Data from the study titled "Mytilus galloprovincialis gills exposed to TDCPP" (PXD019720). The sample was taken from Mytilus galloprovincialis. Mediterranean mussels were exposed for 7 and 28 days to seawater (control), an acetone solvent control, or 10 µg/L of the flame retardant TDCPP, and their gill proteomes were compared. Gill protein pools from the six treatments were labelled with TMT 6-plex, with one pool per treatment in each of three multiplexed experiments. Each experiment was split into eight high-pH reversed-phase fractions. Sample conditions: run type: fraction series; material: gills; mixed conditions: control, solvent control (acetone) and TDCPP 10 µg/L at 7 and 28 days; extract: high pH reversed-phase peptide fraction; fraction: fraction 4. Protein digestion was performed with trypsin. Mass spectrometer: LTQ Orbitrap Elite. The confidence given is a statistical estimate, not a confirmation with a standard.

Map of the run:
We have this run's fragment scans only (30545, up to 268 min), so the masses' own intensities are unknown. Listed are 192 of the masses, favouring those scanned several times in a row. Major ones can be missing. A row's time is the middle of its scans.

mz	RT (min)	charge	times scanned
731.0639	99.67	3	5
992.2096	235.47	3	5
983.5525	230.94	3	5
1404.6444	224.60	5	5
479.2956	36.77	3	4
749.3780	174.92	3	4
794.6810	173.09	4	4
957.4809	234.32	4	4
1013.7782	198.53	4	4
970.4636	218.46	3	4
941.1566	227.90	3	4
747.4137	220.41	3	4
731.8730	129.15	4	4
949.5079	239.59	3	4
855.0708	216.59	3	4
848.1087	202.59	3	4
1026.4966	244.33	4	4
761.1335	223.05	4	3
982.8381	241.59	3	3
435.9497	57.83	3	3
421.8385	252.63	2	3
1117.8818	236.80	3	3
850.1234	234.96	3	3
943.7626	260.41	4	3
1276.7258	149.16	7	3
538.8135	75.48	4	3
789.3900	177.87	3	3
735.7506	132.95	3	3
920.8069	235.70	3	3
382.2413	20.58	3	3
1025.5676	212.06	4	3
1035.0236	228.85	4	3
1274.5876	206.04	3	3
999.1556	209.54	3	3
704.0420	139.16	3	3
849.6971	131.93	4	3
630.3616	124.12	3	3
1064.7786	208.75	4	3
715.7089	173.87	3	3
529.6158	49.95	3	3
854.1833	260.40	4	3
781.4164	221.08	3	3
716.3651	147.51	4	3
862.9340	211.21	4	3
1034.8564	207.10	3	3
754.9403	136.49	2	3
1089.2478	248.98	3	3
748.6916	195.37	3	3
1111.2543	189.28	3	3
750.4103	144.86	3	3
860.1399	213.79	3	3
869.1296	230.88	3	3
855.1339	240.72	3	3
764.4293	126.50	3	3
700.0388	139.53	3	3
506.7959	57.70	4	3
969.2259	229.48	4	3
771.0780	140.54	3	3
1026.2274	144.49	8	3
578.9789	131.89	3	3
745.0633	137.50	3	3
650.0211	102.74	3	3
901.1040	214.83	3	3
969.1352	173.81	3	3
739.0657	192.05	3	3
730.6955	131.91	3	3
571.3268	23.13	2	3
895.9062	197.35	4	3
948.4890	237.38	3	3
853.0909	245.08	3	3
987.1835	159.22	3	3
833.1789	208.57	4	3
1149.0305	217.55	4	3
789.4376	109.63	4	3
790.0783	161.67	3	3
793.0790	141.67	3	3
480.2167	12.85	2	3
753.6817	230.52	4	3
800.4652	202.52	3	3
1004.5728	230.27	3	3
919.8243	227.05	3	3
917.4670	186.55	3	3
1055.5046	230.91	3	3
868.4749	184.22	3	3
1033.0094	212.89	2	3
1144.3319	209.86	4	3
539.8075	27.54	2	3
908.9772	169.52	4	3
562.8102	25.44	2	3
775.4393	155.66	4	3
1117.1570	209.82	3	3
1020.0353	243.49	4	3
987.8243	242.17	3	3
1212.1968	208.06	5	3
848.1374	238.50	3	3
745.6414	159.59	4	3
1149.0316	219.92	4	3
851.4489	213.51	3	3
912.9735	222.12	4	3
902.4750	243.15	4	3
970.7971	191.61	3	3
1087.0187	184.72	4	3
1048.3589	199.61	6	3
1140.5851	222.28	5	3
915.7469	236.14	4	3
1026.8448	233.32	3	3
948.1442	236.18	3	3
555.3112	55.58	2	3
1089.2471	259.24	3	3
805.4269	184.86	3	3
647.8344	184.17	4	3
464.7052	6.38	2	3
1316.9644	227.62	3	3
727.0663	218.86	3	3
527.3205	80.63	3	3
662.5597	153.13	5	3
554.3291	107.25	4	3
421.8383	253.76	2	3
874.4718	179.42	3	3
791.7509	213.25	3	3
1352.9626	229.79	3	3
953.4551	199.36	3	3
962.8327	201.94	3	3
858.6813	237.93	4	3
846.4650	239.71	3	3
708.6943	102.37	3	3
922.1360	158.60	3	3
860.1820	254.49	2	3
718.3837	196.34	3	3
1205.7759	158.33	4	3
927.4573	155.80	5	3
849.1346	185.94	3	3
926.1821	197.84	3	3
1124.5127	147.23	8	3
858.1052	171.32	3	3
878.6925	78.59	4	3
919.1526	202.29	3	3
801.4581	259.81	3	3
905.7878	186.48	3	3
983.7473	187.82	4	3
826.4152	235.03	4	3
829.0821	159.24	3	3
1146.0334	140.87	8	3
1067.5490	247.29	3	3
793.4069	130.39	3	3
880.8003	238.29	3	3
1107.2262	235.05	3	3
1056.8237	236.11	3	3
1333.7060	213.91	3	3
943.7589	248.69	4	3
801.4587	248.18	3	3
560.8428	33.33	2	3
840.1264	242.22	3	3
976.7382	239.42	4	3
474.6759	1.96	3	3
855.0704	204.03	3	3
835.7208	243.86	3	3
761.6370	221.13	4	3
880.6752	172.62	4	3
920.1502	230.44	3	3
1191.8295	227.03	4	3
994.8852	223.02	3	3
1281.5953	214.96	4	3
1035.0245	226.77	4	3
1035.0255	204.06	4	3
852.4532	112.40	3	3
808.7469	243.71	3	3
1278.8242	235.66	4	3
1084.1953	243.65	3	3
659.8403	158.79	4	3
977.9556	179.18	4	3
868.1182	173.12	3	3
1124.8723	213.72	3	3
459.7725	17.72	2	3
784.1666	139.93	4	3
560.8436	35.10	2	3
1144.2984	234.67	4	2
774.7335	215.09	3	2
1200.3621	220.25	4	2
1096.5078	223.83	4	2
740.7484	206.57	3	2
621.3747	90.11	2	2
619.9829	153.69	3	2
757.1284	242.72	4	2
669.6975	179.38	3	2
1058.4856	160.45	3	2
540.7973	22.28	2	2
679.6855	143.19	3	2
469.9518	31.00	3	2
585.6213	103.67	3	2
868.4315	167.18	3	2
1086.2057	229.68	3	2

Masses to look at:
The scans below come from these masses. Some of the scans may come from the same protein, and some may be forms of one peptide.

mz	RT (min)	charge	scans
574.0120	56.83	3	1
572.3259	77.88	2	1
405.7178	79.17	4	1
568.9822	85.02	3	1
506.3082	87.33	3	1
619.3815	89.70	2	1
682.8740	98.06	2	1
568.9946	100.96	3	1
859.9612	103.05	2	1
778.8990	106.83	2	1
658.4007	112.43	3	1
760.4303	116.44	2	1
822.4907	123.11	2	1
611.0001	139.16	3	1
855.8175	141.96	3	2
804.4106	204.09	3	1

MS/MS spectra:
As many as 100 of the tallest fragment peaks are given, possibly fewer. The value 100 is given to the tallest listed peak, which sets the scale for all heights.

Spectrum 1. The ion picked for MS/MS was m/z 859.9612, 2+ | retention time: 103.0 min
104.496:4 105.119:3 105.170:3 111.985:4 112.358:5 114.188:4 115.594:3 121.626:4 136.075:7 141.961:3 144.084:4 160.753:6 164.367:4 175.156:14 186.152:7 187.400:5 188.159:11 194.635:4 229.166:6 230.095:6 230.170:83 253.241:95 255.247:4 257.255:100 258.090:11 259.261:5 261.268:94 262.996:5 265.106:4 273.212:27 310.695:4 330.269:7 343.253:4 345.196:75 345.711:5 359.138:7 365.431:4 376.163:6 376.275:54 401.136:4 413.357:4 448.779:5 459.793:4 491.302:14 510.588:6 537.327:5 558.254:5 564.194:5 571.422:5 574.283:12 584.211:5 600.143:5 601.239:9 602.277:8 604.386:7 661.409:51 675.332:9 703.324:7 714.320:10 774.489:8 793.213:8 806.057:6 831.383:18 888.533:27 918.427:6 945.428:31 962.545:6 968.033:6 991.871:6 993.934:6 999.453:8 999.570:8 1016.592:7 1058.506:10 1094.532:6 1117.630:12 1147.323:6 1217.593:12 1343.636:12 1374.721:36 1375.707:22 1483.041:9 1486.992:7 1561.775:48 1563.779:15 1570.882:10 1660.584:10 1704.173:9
Peak annotations: intact tag = 230.170; b1 = 345.196; internal PC[Carbamidomethyl]T = 359.138; y1 = 376.275; y2 = 491.302; a3 = 574.283; internal PC[Carbamidomethyl]TQN = 601.239; b3 = 602.277; y3 = 604.386; y4 = 661.409; a4 = 675.332; b4 = 703.324; internal PC[Carbamidomethyl]TQNI = 714.320; y5 = 774.489; b5 = 831.383; y6 = 888.533; b6 = 945.428; y7-NH3 = 999.570; y7 = 1016.592; b7 = 1058.506; y8 = 1117.630; b10 = 1343.636; y10 = 1374.721
Likeliest peptide: [TMT6plex]-DPC[Carbamidomethyl]TQNIGLDK[TMT6plex]
Probability: 0.99
Protein: thioredoxin-disulfide reductase (NADPH) (MGAL_10B081828, A0A8B6BUY9)

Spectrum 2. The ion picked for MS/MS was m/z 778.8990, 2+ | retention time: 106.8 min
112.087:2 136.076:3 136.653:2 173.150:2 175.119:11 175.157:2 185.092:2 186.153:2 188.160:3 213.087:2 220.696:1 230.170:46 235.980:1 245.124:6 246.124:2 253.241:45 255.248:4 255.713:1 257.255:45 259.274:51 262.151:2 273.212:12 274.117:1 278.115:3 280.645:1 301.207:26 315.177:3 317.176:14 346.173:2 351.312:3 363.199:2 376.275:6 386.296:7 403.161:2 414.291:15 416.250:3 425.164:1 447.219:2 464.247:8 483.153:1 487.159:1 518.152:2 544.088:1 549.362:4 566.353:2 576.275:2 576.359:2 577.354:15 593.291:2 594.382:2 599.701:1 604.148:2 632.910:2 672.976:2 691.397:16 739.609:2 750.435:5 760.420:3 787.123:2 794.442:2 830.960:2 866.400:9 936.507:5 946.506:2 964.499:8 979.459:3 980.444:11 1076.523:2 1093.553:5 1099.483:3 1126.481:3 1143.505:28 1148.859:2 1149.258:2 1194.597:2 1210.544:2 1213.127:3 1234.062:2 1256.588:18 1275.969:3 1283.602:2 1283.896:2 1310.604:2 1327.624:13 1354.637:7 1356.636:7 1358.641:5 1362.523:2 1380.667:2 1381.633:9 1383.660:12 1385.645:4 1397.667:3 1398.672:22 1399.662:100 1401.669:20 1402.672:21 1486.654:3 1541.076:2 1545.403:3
Peak annotations: R-NH3 immonium = 112.087; Y immonium = 136.076; y1 = 175.119; intact tag = 230.170; y2-NH3 = 245.124; y2 = 262.151; a1 = 273.212; b1 = 301.207; y3-NH3 = 346.173; y3 = 363.199; a2 = 386.296; internal SWE = 403.161; b2 = 414.291; y4-NH3 = 447.219; y4 = 464.247; a3 = 549.362; b3 = 577.354; y5 = 593.291; b4 = 691.397; b5-H2O = 760.420; y7 = 866.400; a6 = 936.507; b6-H2O = 946.506; b6 = 964.499; y8 = 980.444; b7-NH3 = 1076.523; b7 = 1093.553; y9-NH3 = 1126.481; y9 = 1143.505; b8 = 1194.597; y10 = 1256.588
Likeliest peptide: [TMT6plex]-AIYNSWETTSR
Probability: 0.99
Protein: Uncharacterized protein (MGAL_10B030467, A0A8B6CKW7)

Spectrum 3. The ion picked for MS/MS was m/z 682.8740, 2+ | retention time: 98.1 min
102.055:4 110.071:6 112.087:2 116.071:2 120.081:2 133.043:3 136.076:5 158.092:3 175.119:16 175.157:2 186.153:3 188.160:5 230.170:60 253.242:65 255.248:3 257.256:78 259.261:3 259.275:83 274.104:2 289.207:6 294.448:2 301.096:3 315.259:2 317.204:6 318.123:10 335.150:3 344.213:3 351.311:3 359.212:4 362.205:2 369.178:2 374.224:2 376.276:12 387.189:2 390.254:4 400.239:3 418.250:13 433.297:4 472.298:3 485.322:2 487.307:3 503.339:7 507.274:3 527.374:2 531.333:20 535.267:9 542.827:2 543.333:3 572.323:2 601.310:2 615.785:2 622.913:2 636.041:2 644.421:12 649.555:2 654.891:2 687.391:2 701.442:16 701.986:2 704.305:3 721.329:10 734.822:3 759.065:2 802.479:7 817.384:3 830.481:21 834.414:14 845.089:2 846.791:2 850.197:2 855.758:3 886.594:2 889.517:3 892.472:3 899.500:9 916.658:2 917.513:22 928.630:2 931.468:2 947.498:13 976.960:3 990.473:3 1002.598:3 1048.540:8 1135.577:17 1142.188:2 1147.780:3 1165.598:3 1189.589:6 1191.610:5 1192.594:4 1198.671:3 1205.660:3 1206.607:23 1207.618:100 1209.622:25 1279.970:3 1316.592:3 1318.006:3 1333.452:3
Peak annotations: E immonium = 102.055; R-NH3 immonium = 112.087; C(cam) immonium = 133.043; y1-NH3 = 158.092; y1 = 175.119; intact tag = 230.170; internal GES = 274.104; a1 = 289.207; b1 = 317.204; y2-NH3 = 318.123; y2 = 335.150; internal IGES = 387.189; a2 = 390.254; b2-H2O = 400.239; b2 = 418.250; a3 = 503.339; b3 = 531.333; y4 = 535.267; b4 = 644.421; b5 = 701.442; y6-NH3 = 704.305; y6 = 721.329; y7-NH3 = 817.384; b6 = 830.481; y7 = 834.414; a7 = 889.517; b7-H2O = 899.500; b7 = 917.513; y8 = 947.498; y9 = 1048.540
Likeliest peptide: [TMT6plex]-STIIGESIC[Carbamidomethyl]R
Probability: 0.99
Protein: arginine--tRNA ligase (MGAL_10B089618, A0A8B6FFP7)

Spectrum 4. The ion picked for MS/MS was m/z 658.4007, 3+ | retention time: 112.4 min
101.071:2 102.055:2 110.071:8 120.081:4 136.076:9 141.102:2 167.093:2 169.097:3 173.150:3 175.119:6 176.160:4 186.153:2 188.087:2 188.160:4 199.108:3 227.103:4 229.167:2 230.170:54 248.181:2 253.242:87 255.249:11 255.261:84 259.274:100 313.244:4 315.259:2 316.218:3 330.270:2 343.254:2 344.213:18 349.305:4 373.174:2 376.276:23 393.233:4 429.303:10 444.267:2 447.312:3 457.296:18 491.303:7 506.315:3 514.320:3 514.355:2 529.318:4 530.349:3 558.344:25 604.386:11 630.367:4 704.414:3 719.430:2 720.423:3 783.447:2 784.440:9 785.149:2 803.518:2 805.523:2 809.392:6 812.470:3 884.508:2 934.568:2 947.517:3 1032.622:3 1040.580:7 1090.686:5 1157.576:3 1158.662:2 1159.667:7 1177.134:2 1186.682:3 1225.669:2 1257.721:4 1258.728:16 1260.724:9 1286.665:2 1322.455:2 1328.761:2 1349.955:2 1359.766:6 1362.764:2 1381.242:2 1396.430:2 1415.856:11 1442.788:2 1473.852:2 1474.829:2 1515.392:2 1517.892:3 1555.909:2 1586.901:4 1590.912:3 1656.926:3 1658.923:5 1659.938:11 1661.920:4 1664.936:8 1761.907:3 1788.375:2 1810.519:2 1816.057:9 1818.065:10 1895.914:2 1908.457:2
Peak annotations: E immonium = 102.055; intact tag = 230.170; a1 = 316.218; b1 = 344.213; y1 = 376.276; a2 = 429.303; b2 = 457.296; y2 = 491.303; a3 = 530.349; b3 = 558.344; y3 = 604.386; b5 = 784.440; y5 = 1090.686; y8 = 1415.856
Likeliest peptide: [TMT6plex]-NLTPEVEK[TMT6plex]LDK[TMT6plex]
Probability: 0.99
Protein: Uncharacterized protein (MGAL_10B066915, A0A8B6GLU9)

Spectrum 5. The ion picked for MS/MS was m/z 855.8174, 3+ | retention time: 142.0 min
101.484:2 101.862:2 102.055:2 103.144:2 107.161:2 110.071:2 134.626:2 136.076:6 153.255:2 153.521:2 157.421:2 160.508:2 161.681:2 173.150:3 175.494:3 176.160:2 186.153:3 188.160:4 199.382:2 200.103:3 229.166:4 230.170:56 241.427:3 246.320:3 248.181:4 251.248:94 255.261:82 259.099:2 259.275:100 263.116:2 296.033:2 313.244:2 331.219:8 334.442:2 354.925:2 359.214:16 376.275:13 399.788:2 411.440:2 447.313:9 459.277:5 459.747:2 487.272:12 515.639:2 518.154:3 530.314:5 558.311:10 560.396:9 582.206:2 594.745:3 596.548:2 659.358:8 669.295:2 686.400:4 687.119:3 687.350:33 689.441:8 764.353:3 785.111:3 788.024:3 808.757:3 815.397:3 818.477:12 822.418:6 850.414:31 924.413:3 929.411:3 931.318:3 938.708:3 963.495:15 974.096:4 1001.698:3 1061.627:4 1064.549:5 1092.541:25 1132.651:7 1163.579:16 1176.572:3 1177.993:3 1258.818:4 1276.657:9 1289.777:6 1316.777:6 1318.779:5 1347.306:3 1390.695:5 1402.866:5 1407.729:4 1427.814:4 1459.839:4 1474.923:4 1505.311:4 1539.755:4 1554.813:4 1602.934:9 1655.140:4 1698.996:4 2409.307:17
Peak annotations: E immonium = 102.055; Y immonium = 136.076; intact tag = 230.170; a1 = 331.219; b1 = 359.214; y1 = 376.275; y2 = 447.313; a2 = 459.277; b2 = 487.272; a3 = 530.314; b3 = 558.311; y3 = 560.396; a4 = 659.358; b4 = 687.350; y4 = 689.441; y5 = 818.477; a5 = 822.418; b5 = 850.414; b6 = 963.495; a7 = 1064.549; b7 = 1092.541; b8 = 1163.579; b9 = 1276.657; y7 = 1289.777; b10 = 1390.695; y8 = 1402.866; y10 = 1602.934; y11-NH3 = 1698.996
Likeliest peptide: [TMT6plex]-EQAEYLEALNK[TMT6plex]EELAK[TMT6plex]
Probability: 0.99
Protein: Uncharacterized protein (MGAL_10B066915, A0A8B6GLU9)

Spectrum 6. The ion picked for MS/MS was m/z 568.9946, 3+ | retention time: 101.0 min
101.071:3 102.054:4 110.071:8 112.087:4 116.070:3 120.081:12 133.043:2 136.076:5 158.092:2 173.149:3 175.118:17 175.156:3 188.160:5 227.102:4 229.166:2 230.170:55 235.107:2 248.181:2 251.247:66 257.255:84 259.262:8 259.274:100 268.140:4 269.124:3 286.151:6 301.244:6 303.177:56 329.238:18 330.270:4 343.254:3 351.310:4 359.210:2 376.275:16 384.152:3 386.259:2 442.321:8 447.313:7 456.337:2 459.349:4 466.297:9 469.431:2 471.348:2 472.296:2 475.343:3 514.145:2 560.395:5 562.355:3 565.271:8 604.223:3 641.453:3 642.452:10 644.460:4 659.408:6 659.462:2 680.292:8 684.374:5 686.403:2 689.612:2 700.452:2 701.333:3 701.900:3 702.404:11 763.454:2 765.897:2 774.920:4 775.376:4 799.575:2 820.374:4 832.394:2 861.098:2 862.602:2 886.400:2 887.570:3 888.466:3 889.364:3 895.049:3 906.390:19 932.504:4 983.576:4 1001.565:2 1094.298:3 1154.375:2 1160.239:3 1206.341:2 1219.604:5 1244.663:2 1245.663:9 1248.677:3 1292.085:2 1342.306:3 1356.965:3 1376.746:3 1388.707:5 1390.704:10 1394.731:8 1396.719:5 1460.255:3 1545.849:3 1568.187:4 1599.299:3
Peak annotations: Q immonium = 101.071; E immonium = 102.054; R-NH3 immonium = 112.087; F immonium = 120.081; y1-NH3 = 158.092; y1 = 175.118; intact tag = 230.170; y2-NH3 = 286.151; a1 = 301.244; y2 = 303.177; b1 = 329.238; b2 = 442.321; y4 = 565.271; internal PEDFD = 604.223; y5 = 680.292; b8(2+) = 701.900; b3 = 799.575; y7-NH3 = 889.364; y7 = 906.390
Likeliest peptide: [TMT6plex]-VLK[TMT6plex]PEDFDQR
Probability: 0.99
Protein: 5'-3' exoribonuclease (MGAL_10B029655, A0A8B6HRC5)

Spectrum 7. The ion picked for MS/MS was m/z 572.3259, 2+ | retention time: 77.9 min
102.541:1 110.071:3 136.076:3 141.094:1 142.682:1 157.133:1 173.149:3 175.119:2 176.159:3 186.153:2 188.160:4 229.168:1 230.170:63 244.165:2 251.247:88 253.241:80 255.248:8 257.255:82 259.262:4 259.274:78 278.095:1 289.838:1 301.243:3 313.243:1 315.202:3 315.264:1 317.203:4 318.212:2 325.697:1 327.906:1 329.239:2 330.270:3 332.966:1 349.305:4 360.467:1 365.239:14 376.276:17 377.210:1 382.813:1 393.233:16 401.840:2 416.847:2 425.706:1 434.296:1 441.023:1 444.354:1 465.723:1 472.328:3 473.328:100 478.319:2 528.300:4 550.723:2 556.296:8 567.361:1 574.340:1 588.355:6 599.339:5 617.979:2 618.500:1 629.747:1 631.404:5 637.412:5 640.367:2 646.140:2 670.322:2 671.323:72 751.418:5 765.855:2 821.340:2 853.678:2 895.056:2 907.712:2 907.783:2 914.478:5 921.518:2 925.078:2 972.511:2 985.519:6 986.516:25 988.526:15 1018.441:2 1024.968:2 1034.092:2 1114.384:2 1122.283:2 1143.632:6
Peak annotations: nothing assigned
Likeliest peptide: none found

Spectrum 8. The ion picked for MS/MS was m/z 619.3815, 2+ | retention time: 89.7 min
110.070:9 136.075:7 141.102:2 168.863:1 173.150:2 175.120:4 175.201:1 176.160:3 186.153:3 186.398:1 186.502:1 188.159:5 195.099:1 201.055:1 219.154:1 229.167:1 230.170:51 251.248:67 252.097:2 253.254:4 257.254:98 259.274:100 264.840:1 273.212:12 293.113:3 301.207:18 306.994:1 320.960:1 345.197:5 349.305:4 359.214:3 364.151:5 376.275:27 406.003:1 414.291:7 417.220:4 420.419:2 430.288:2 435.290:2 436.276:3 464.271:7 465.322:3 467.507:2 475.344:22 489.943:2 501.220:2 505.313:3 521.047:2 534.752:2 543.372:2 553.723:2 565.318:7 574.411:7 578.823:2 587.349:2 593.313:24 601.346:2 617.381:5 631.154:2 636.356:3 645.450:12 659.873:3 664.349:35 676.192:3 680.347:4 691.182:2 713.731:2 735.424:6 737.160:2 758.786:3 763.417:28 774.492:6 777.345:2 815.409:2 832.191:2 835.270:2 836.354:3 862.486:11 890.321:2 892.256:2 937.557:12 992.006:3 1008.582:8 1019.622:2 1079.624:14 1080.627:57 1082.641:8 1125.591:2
Peak annotations: Y immonium = 136.075; intact tag = 230.170; a1 = 273.212; b1 = 301.207; internal YEA = 364.151; y1 = 376.275; a2 = 436.276; b2 = 464.271; y2 = 475.344; a3 = 565.318; y3 = 574.411; b3 = 593.313; a4 = 636.356; y4 = 645.450; b4 = 664.349; a5 = 735.424; b5 = 763.417; y5 = 774.492; b6 = 862.486; y6 = 937.557
Likeliest peptide: [TMT6plex]-AYEAVVK[TMT6plex]
Probability: 0.99
Protein: arginine--tRNA ligase (MGAL_10B089618, A0A8B6FFP7)

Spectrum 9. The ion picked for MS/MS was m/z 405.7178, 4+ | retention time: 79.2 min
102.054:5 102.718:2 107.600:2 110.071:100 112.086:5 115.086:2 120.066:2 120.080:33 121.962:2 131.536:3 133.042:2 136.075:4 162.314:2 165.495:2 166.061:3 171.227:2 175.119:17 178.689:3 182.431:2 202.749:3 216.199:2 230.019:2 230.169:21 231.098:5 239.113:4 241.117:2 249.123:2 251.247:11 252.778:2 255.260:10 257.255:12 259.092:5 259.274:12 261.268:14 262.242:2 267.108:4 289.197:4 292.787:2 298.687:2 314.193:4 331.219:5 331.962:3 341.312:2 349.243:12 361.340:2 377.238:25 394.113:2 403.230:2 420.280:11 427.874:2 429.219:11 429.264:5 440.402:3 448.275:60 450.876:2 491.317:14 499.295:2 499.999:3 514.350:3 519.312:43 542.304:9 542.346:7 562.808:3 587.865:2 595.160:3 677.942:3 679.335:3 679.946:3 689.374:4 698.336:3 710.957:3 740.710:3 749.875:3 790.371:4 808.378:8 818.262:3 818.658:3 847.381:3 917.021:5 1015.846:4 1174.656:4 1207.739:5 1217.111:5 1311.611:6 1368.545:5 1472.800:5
Peak annotations: E immonium = 102.054; H immonium = 110.071; R-NH3 immonium = 112.086; F immonium = 120.080; y1 = 175.119; intact tag = 230.169; internal EE-CO = 231.098; internal HE-CO = 239.113; internal EE = 259.092; internal HE = 267.108; y2-NH3 = 314.193; y2 = 331.219; a1 = 349.243; b1 = 377.238; a2 = 420.280; y3-NH3 = 429.219; b2 = 448.275; a3 = 491.317; b3 = 519.312; y4-NH3 = 542.304; y5-NH3 = 689.374
Likeliest peptide: [TMT6plex]-FAAHEEFLDRR
Probability: 0.95
Protein: Proline dehydrogenase (MGAL_10B045577, A0A8B6BVX5)

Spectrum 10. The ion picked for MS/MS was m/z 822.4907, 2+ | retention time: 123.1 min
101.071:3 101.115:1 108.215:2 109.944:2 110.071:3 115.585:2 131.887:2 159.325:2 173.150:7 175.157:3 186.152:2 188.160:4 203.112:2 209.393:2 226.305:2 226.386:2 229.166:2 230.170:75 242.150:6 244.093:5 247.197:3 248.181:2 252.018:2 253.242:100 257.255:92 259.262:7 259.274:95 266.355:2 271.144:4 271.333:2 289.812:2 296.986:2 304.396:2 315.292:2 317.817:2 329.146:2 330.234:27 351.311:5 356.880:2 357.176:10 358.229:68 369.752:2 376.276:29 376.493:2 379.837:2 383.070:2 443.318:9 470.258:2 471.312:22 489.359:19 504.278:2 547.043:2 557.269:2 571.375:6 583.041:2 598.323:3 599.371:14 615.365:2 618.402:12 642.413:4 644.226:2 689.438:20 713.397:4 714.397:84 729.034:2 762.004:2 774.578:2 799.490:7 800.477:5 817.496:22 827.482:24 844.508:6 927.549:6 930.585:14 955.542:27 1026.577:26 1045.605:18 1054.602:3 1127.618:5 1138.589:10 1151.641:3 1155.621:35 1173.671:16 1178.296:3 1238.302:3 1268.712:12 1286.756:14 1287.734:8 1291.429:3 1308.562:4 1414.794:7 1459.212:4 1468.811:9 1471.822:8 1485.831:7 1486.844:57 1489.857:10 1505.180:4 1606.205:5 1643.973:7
Peak annotations: Q immonium = 101.071; intact tag = 230.170; internal IQ = 242.150; internal QD = 244.093; internal QAE = 329.146; a1 = 330.234; internal IQD = 357.176; b1 = 358.229; y1 = 376.276; a2 = 443.318; internal IQDI = 470.258; b2 = 471.312; y2 = 489.359; a3 = 571.375; b3 = 599.371; y3 = 618.402; y4 = 689.438; b4 = 714.397; y5-H2O = 799.490; y5-NH3 = 800.477; y5 = 817.496; b5 = 827.482; a6 = 927.549; y6 = 930.585; b6 = 955.542; b7 = 1026.577; y7 = 1045.605; a8 = 1127.618; b8-NH3 = 1138.589; b8 = 1155.621; y8 = 1173.671; b9 = 1268.712; y9 = 1286.756; p = 1643.973
Likeliest peptide: [TMT6plex]-QIQDIQAEIK[TMT6plex]
Probability: 0.99
Protein: Uncharacterized protein (MGAL_10B066915, A0A8B6GLU9)

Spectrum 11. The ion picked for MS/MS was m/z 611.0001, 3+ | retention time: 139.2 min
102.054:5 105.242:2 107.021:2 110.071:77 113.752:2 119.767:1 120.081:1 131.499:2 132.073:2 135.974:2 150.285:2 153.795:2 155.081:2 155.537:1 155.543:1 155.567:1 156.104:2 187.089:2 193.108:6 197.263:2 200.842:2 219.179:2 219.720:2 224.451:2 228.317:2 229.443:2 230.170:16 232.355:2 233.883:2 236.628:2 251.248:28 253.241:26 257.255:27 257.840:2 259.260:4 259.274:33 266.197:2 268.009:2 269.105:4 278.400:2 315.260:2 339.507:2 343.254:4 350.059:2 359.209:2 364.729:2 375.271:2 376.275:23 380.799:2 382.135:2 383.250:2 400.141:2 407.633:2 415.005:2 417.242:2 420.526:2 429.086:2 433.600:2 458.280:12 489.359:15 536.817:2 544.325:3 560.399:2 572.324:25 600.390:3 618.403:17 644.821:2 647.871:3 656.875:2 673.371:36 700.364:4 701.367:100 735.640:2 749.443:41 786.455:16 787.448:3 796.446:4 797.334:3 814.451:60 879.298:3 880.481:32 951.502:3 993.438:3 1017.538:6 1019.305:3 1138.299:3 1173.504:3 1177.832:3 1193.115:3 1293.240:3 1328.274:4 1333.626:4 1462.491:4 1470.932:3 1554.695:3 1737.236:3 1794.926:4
Peak annotations: E immonium = 102.054; H immonium = 110.071; intact tag = 230.170; internal HM = 269.105; a1 = 315.260; b1 = 343.254; y1 = 376.275; b2 = 458.280; y2 = 489.359; a3 = 544.325; b3 = 572.324; y3-H2O = 600.390; y3 = 618.403; a4 = 673.371; b4 = 701.367; y4 = 749.443; a5 = 786.455; b5-H2O = 796.446; b5 = 814.451; y5 = 880.481; b6 = 951.502; y6 = 1017.538
Likeliest peptide: [TMT6plex]-LDNEIHMMEIK[TMT6plex]
Probability: 0.99
Protein: Uncharacterized protein (MGAL_10B066915, A0A8B6GLU9)

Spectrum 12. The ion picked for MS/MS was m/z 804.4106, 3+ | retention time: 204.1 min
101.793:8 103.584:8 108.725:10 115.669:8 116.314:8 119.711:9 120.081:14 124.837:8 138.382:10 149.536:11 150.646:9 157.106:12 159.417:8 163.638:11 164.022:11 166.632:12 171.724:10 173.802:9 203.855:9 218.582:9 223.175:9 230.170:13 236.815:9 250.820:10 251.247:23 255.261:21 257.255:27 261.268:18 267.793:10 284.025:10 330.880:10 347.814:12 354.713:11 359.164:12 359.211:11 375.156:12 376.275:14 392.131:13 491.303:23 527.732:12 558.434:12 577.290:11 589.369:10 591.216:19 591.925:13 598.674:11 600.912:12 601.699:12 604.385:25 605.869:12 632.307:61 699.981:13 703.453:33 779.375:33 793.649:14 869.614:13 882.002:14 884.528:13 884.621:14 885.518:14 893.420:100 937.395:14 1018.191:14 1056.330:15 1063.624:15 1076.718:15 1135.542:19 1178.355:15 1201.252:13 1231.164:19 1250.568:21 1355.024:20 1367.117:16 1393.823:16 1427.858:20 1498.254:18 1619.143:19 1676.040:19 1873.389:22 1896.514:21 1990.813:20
Peak annotations: F immonium = 120.081; intact tag = 230.170; b1 = 359.211; y1 = 376.275; y2 = 491.303; y3 = 604.385; b4 = 632.307; y4 = 703.453; b5 = 779.375; b6 = 893.420; b8 = 1135.542; b9 = 1250.568
Likeliest peptide: [TMT6plex]-EGTDFNLEDC[Carbamidomethyl]INAVIDK[TMT6plex]
Probability: 0.99
Protein: Uncharacterized protein (AM593_04984, A0A3R5Q1G5)

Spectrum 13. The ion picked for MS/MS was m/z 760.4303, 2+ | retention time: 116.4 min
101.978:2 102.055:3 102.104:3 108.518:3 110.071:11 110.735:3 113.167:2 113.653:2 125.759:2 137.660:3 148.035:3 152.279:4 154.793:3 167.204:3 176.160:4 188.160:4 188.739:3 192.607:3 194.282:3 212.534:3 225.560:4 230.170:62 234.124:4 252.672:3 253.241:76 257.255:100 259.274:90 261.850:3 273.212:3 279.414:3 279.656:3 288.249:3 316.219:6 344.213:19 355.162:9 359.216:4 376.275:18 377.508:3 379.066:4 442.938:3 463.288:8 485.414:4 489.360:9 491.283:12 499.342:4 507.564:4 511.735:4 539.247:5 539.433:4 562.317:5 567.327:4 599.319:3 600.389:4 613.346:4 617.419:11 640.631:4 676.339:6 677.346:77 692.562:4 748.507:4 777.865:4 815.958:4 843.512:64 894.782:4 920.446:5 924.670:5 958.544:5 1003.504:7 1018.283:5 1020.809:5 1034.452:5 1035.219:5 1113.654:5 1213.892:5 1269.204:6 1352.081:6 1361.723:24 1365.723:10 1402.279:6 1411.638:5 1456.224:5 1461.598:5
Peak annotations: E immonium = 102.055; intact tag = 230.170; a1 = 316.219; b1 = 344.213; internal PEQ = 355.162; y1 = 376.275; a2 = 463.288; y2 = 489.360; b2 = 491.283; b3 = 562.317; y3-NH3 = 600.389; y3 = 617.419; b4 = 677.346; y5 = 843.512; y6 = 958.544
Likeliest peptide: [TMT6plex]-NFADPEQLK[TMT6plex]
Probability: 0.99
Protein: DnaJ homolog subfamily A member 2 (MGAL_10B049415, A0A8B6CJG7)

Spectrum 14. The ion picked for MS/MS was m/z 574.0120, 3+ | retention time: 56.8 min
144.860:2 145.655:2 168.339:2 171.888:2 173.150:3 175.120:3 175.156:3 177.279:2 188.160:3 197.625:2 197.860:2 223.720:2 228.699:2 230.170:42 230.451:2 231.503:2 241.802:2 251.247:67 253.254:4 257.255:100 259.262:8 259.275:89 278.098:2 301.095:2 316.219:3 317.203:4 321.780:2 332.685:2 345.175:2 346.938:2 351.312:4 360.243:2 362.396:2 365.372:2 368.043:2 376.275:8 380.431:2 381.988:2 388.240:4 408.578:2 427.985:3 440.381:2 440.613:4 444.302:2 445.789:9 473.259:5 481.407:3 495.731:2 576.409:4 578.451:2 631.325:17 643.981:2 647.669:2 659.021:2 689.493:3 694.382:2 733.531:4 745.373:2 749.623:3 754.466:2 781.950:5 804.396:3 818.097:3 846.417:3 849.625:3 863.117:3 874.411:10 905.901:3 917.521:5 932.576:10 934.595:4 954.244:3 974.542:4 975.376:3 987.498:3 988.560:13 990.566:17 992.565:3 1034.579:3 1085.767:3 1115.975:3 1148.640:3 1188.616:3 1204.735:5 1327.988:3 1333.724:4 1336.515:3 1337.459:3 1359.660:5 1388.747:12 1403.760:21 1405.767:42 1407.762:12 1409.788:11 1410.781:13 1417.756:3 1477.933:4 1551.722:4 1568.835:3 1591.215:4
Peak annotations: intact tag = 230.170; b1 = 317.203; a2 = 360.243; y1 = 376.275; b2 = 388.240; b4 = 631.325; y2 = 733.531; b5 = 745.373; a6 = 846.417; b6 = 874.411; b7 = 987.498; y6 = 1204.735
Likeliest peptide: [TMT6plex]-SAQDNEIK[TMT6plex]K[TMT6plex]
Probability: 0.90
Protein: DnaJ homolog subfamily A member 2 (MGAL_10B049415, A0A8B6CJG7)

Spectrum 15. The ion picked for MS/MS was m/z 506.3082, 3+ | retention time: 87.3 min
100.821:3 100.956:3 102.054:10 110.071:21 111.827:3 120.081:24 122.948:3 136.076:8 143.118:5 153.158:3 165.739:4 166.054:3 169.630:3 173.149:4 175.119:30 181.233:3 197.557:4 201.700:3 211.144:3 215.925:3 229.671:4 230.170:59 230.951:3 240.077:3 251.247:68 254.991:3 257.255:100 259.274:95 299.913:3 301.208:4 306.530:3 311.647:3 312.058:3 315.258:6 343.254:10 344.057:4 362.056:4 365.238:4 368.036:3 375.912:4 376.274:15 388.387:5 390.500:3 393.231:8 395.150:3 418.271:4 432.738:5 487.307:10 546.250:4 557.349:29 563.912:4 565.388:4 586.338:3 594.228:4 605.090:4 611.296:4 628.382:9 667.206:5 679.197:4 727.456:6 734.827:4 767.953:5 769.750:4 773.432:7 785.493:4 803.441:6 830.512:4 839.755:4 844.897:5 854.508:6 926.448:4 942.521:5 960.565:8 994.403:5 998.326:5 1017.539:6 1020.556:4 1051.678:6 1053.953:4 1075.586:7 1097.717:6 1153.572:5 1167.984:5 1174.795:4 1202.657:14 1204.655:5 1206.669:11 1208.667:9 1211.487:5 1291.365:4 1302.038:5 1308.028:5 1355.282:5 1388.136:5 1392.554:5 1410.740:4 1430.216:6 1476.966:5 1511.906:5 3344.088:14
Peak annotations: E immonium = 102.054; y1 = 175.119; intact tag = 230.170; a1 = 315.258; b1 = 343.254; b3 = 557.349; b4 = 628.382; b5 = 727.456; y4-NH3 = 773.432; y6 = 960.565; y7 = 1075.586
Likeliest peptide: [TMT6plex]-LVDAVEK[TMT6plex]ER
Probability: 0.85
Protein: Tripartite motif-containing protein 56 (MGAL_10B053851, A0A8B6HJ80)

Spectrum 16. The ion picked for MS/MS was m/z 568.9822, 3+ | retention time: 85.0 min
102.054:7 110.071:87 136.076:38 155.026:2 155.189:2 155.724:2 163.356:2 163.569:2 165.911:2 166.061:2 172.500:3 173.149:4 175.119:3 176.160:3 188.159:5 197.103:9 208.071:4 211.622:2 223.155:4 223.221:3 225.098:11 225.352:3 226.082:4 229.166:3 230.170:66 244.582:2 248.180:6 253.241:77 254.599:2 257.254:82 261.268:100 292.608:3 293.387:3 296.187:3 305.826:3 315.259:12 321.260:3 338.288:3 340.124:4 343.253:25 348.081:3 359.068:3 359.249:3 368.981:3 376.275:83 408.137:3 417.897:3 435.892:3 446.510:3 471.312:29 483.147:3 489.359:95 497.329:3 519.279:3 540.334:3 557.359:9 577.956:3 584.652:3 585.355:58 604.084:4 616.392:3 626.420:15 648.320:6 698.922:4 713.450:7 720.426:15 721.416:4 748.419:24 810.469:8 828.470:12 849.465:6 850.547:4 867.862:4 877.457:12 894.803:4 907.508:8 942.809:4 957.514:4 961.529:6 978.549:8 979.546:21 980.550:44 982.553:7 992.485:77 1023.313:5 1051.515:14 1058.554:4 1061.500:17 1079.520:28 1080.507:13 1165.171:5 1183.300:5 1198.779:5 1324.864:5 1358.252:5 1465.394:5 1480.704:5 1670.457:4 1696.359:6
Peak annotations: E immonium = 102.054; H immonium = 110.071; Y immonium = 136.076; internal SH-CO = 197.103; internal SH = 225.098; intact tag = 230.170; a1 = 315.259; internal DSH = 340.124; b1 = 343.253; y1-NH3 = 359.249; y1 = 376.275; internal YED = 408.137; b2 = 471.312; y2 = 489.359; a3 = 557.359; b3 = 585.355; y3 = 626.420; y4 = 713.450; a4 = 720.426; b4 = 748.419; y5-H2O = 810.469; y5 = 828.470; a5 = 849.465; b5 = 877.457; y6 = 957.514; b6 = 992.485; b7-H2O = 1061.500; b7 = 1079.520
Likeliest peptide: [TMT6plex]-LQNYEDSHIK[TMT6plex]
Probability: 0.99
Protein: arginine--tRNA ligase (MGAL_10B089618, A0A8B6FFP7)

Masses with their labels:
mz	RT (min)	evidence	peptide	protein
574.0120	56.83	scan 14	[TMT6plex]-SAQDNEIK[TMT6plex]K[TMT6plex]	DnaJ homolog subfamily A member 2 (A0A8B6CJG7)
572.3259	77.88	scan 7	not assigned	-
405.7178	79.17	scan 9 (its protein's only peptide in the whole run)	[TMT6plex]-FAAHEEFLDRR	Proline dehydrogenase (A0A8B6BVX5) (rests on one peptide)
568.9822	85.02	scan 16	[TMT6plex]-LQNYEDSHIK[TMT6plex]	arginine--tRNA ligase (A0A8B6FFP7)
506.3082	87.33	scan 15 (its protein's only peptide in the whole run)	[TMT6plex]-LVDAVEK[TMT6plex]ER	Tripartite motif-containing protein 56 (A0A8B6HJ80) (rests on one peptide)
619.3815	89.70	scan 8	[TMT6plex]-AYEAVVK[TMT6plex]	arginine--tRNA ligase (A0A8B6FFP7)
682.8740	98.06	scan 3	[TMT6plex]-STIIGESIC[Carbamidomethyl]R	arginine--tRNA ligase (A0A8B6FFP7)
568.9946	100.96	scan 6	[TMT6plex]-VLK[TMT6plex]PEDFDQR	5'-3' exoribonuclease (A0A8B6HRC5)
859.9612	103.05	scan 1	[TMT6plex]-DPC[Carbamidomethyl]TQNIGLDK[TMT6plex]	thioredoxin-disulfide reductase (NADPH) (A0A8B6BUY9)
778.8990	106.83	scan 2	[TMT6plex]-AIYNSWETTSR	Uncharacterized protein (A0A8B6CKW7)
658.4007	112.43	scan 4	[TMT6plex]-NLTPEVEK[TMT6plex]LDK[TMT6plex]	Uncharacterized protein (A0A8B6GLU9)
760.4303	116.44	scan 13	[TMT6plex]-NFADPEQLK[TMT6plex]	DnaJ homolog subfamily A member 2 (A0A8B6CJG7)
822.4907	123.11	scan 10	[TMT6plex]-QIQDIQAEIK[TMT6plex]	Uncharacterized protein (A0A8B6GLU9)
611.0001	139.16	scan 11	[TMT6plex]-LDNEIHMMEIK[TMT6plex]	Uncharacterized protein (A0A8B6GLU9)
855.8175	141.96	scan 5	[TMT6plex]-EQAEYLEALNK[TMT6plex]EELAK[TMT6plex]	Uncharacterized protein (A0A8B6GLU9)
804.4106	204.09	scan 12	[TMT6plex]-EGTDFNLEDC[Carbamidomethyl]INAVIDK[TMT6plex]	Uncharacterized protein (A0A3R5Q1G5)

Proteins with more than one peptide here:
- Scans 3, 8 and 16: 3 peptides of arginine--tRNA ligase (MGAL_10B089618, A0A8B6FFP7). These scans cover residues 217-226 and 293-309 of its 456 residues.
- Scans 4, 5, 10 and 11: 4 peptides of Uncharacterized protein (MGAL_10B066915, A0A8B6GLU9). These scans cover residues 17-27, 94-109 and 118-138 of its 369 residues.
- Scans 13 and 14: 2 peptides of DnaJ homolog subfamily A member 2 (MGAL_10B049415, A0A8B6CJG7). These scans cover residues 15-23 and 297-305 of its 367 residues.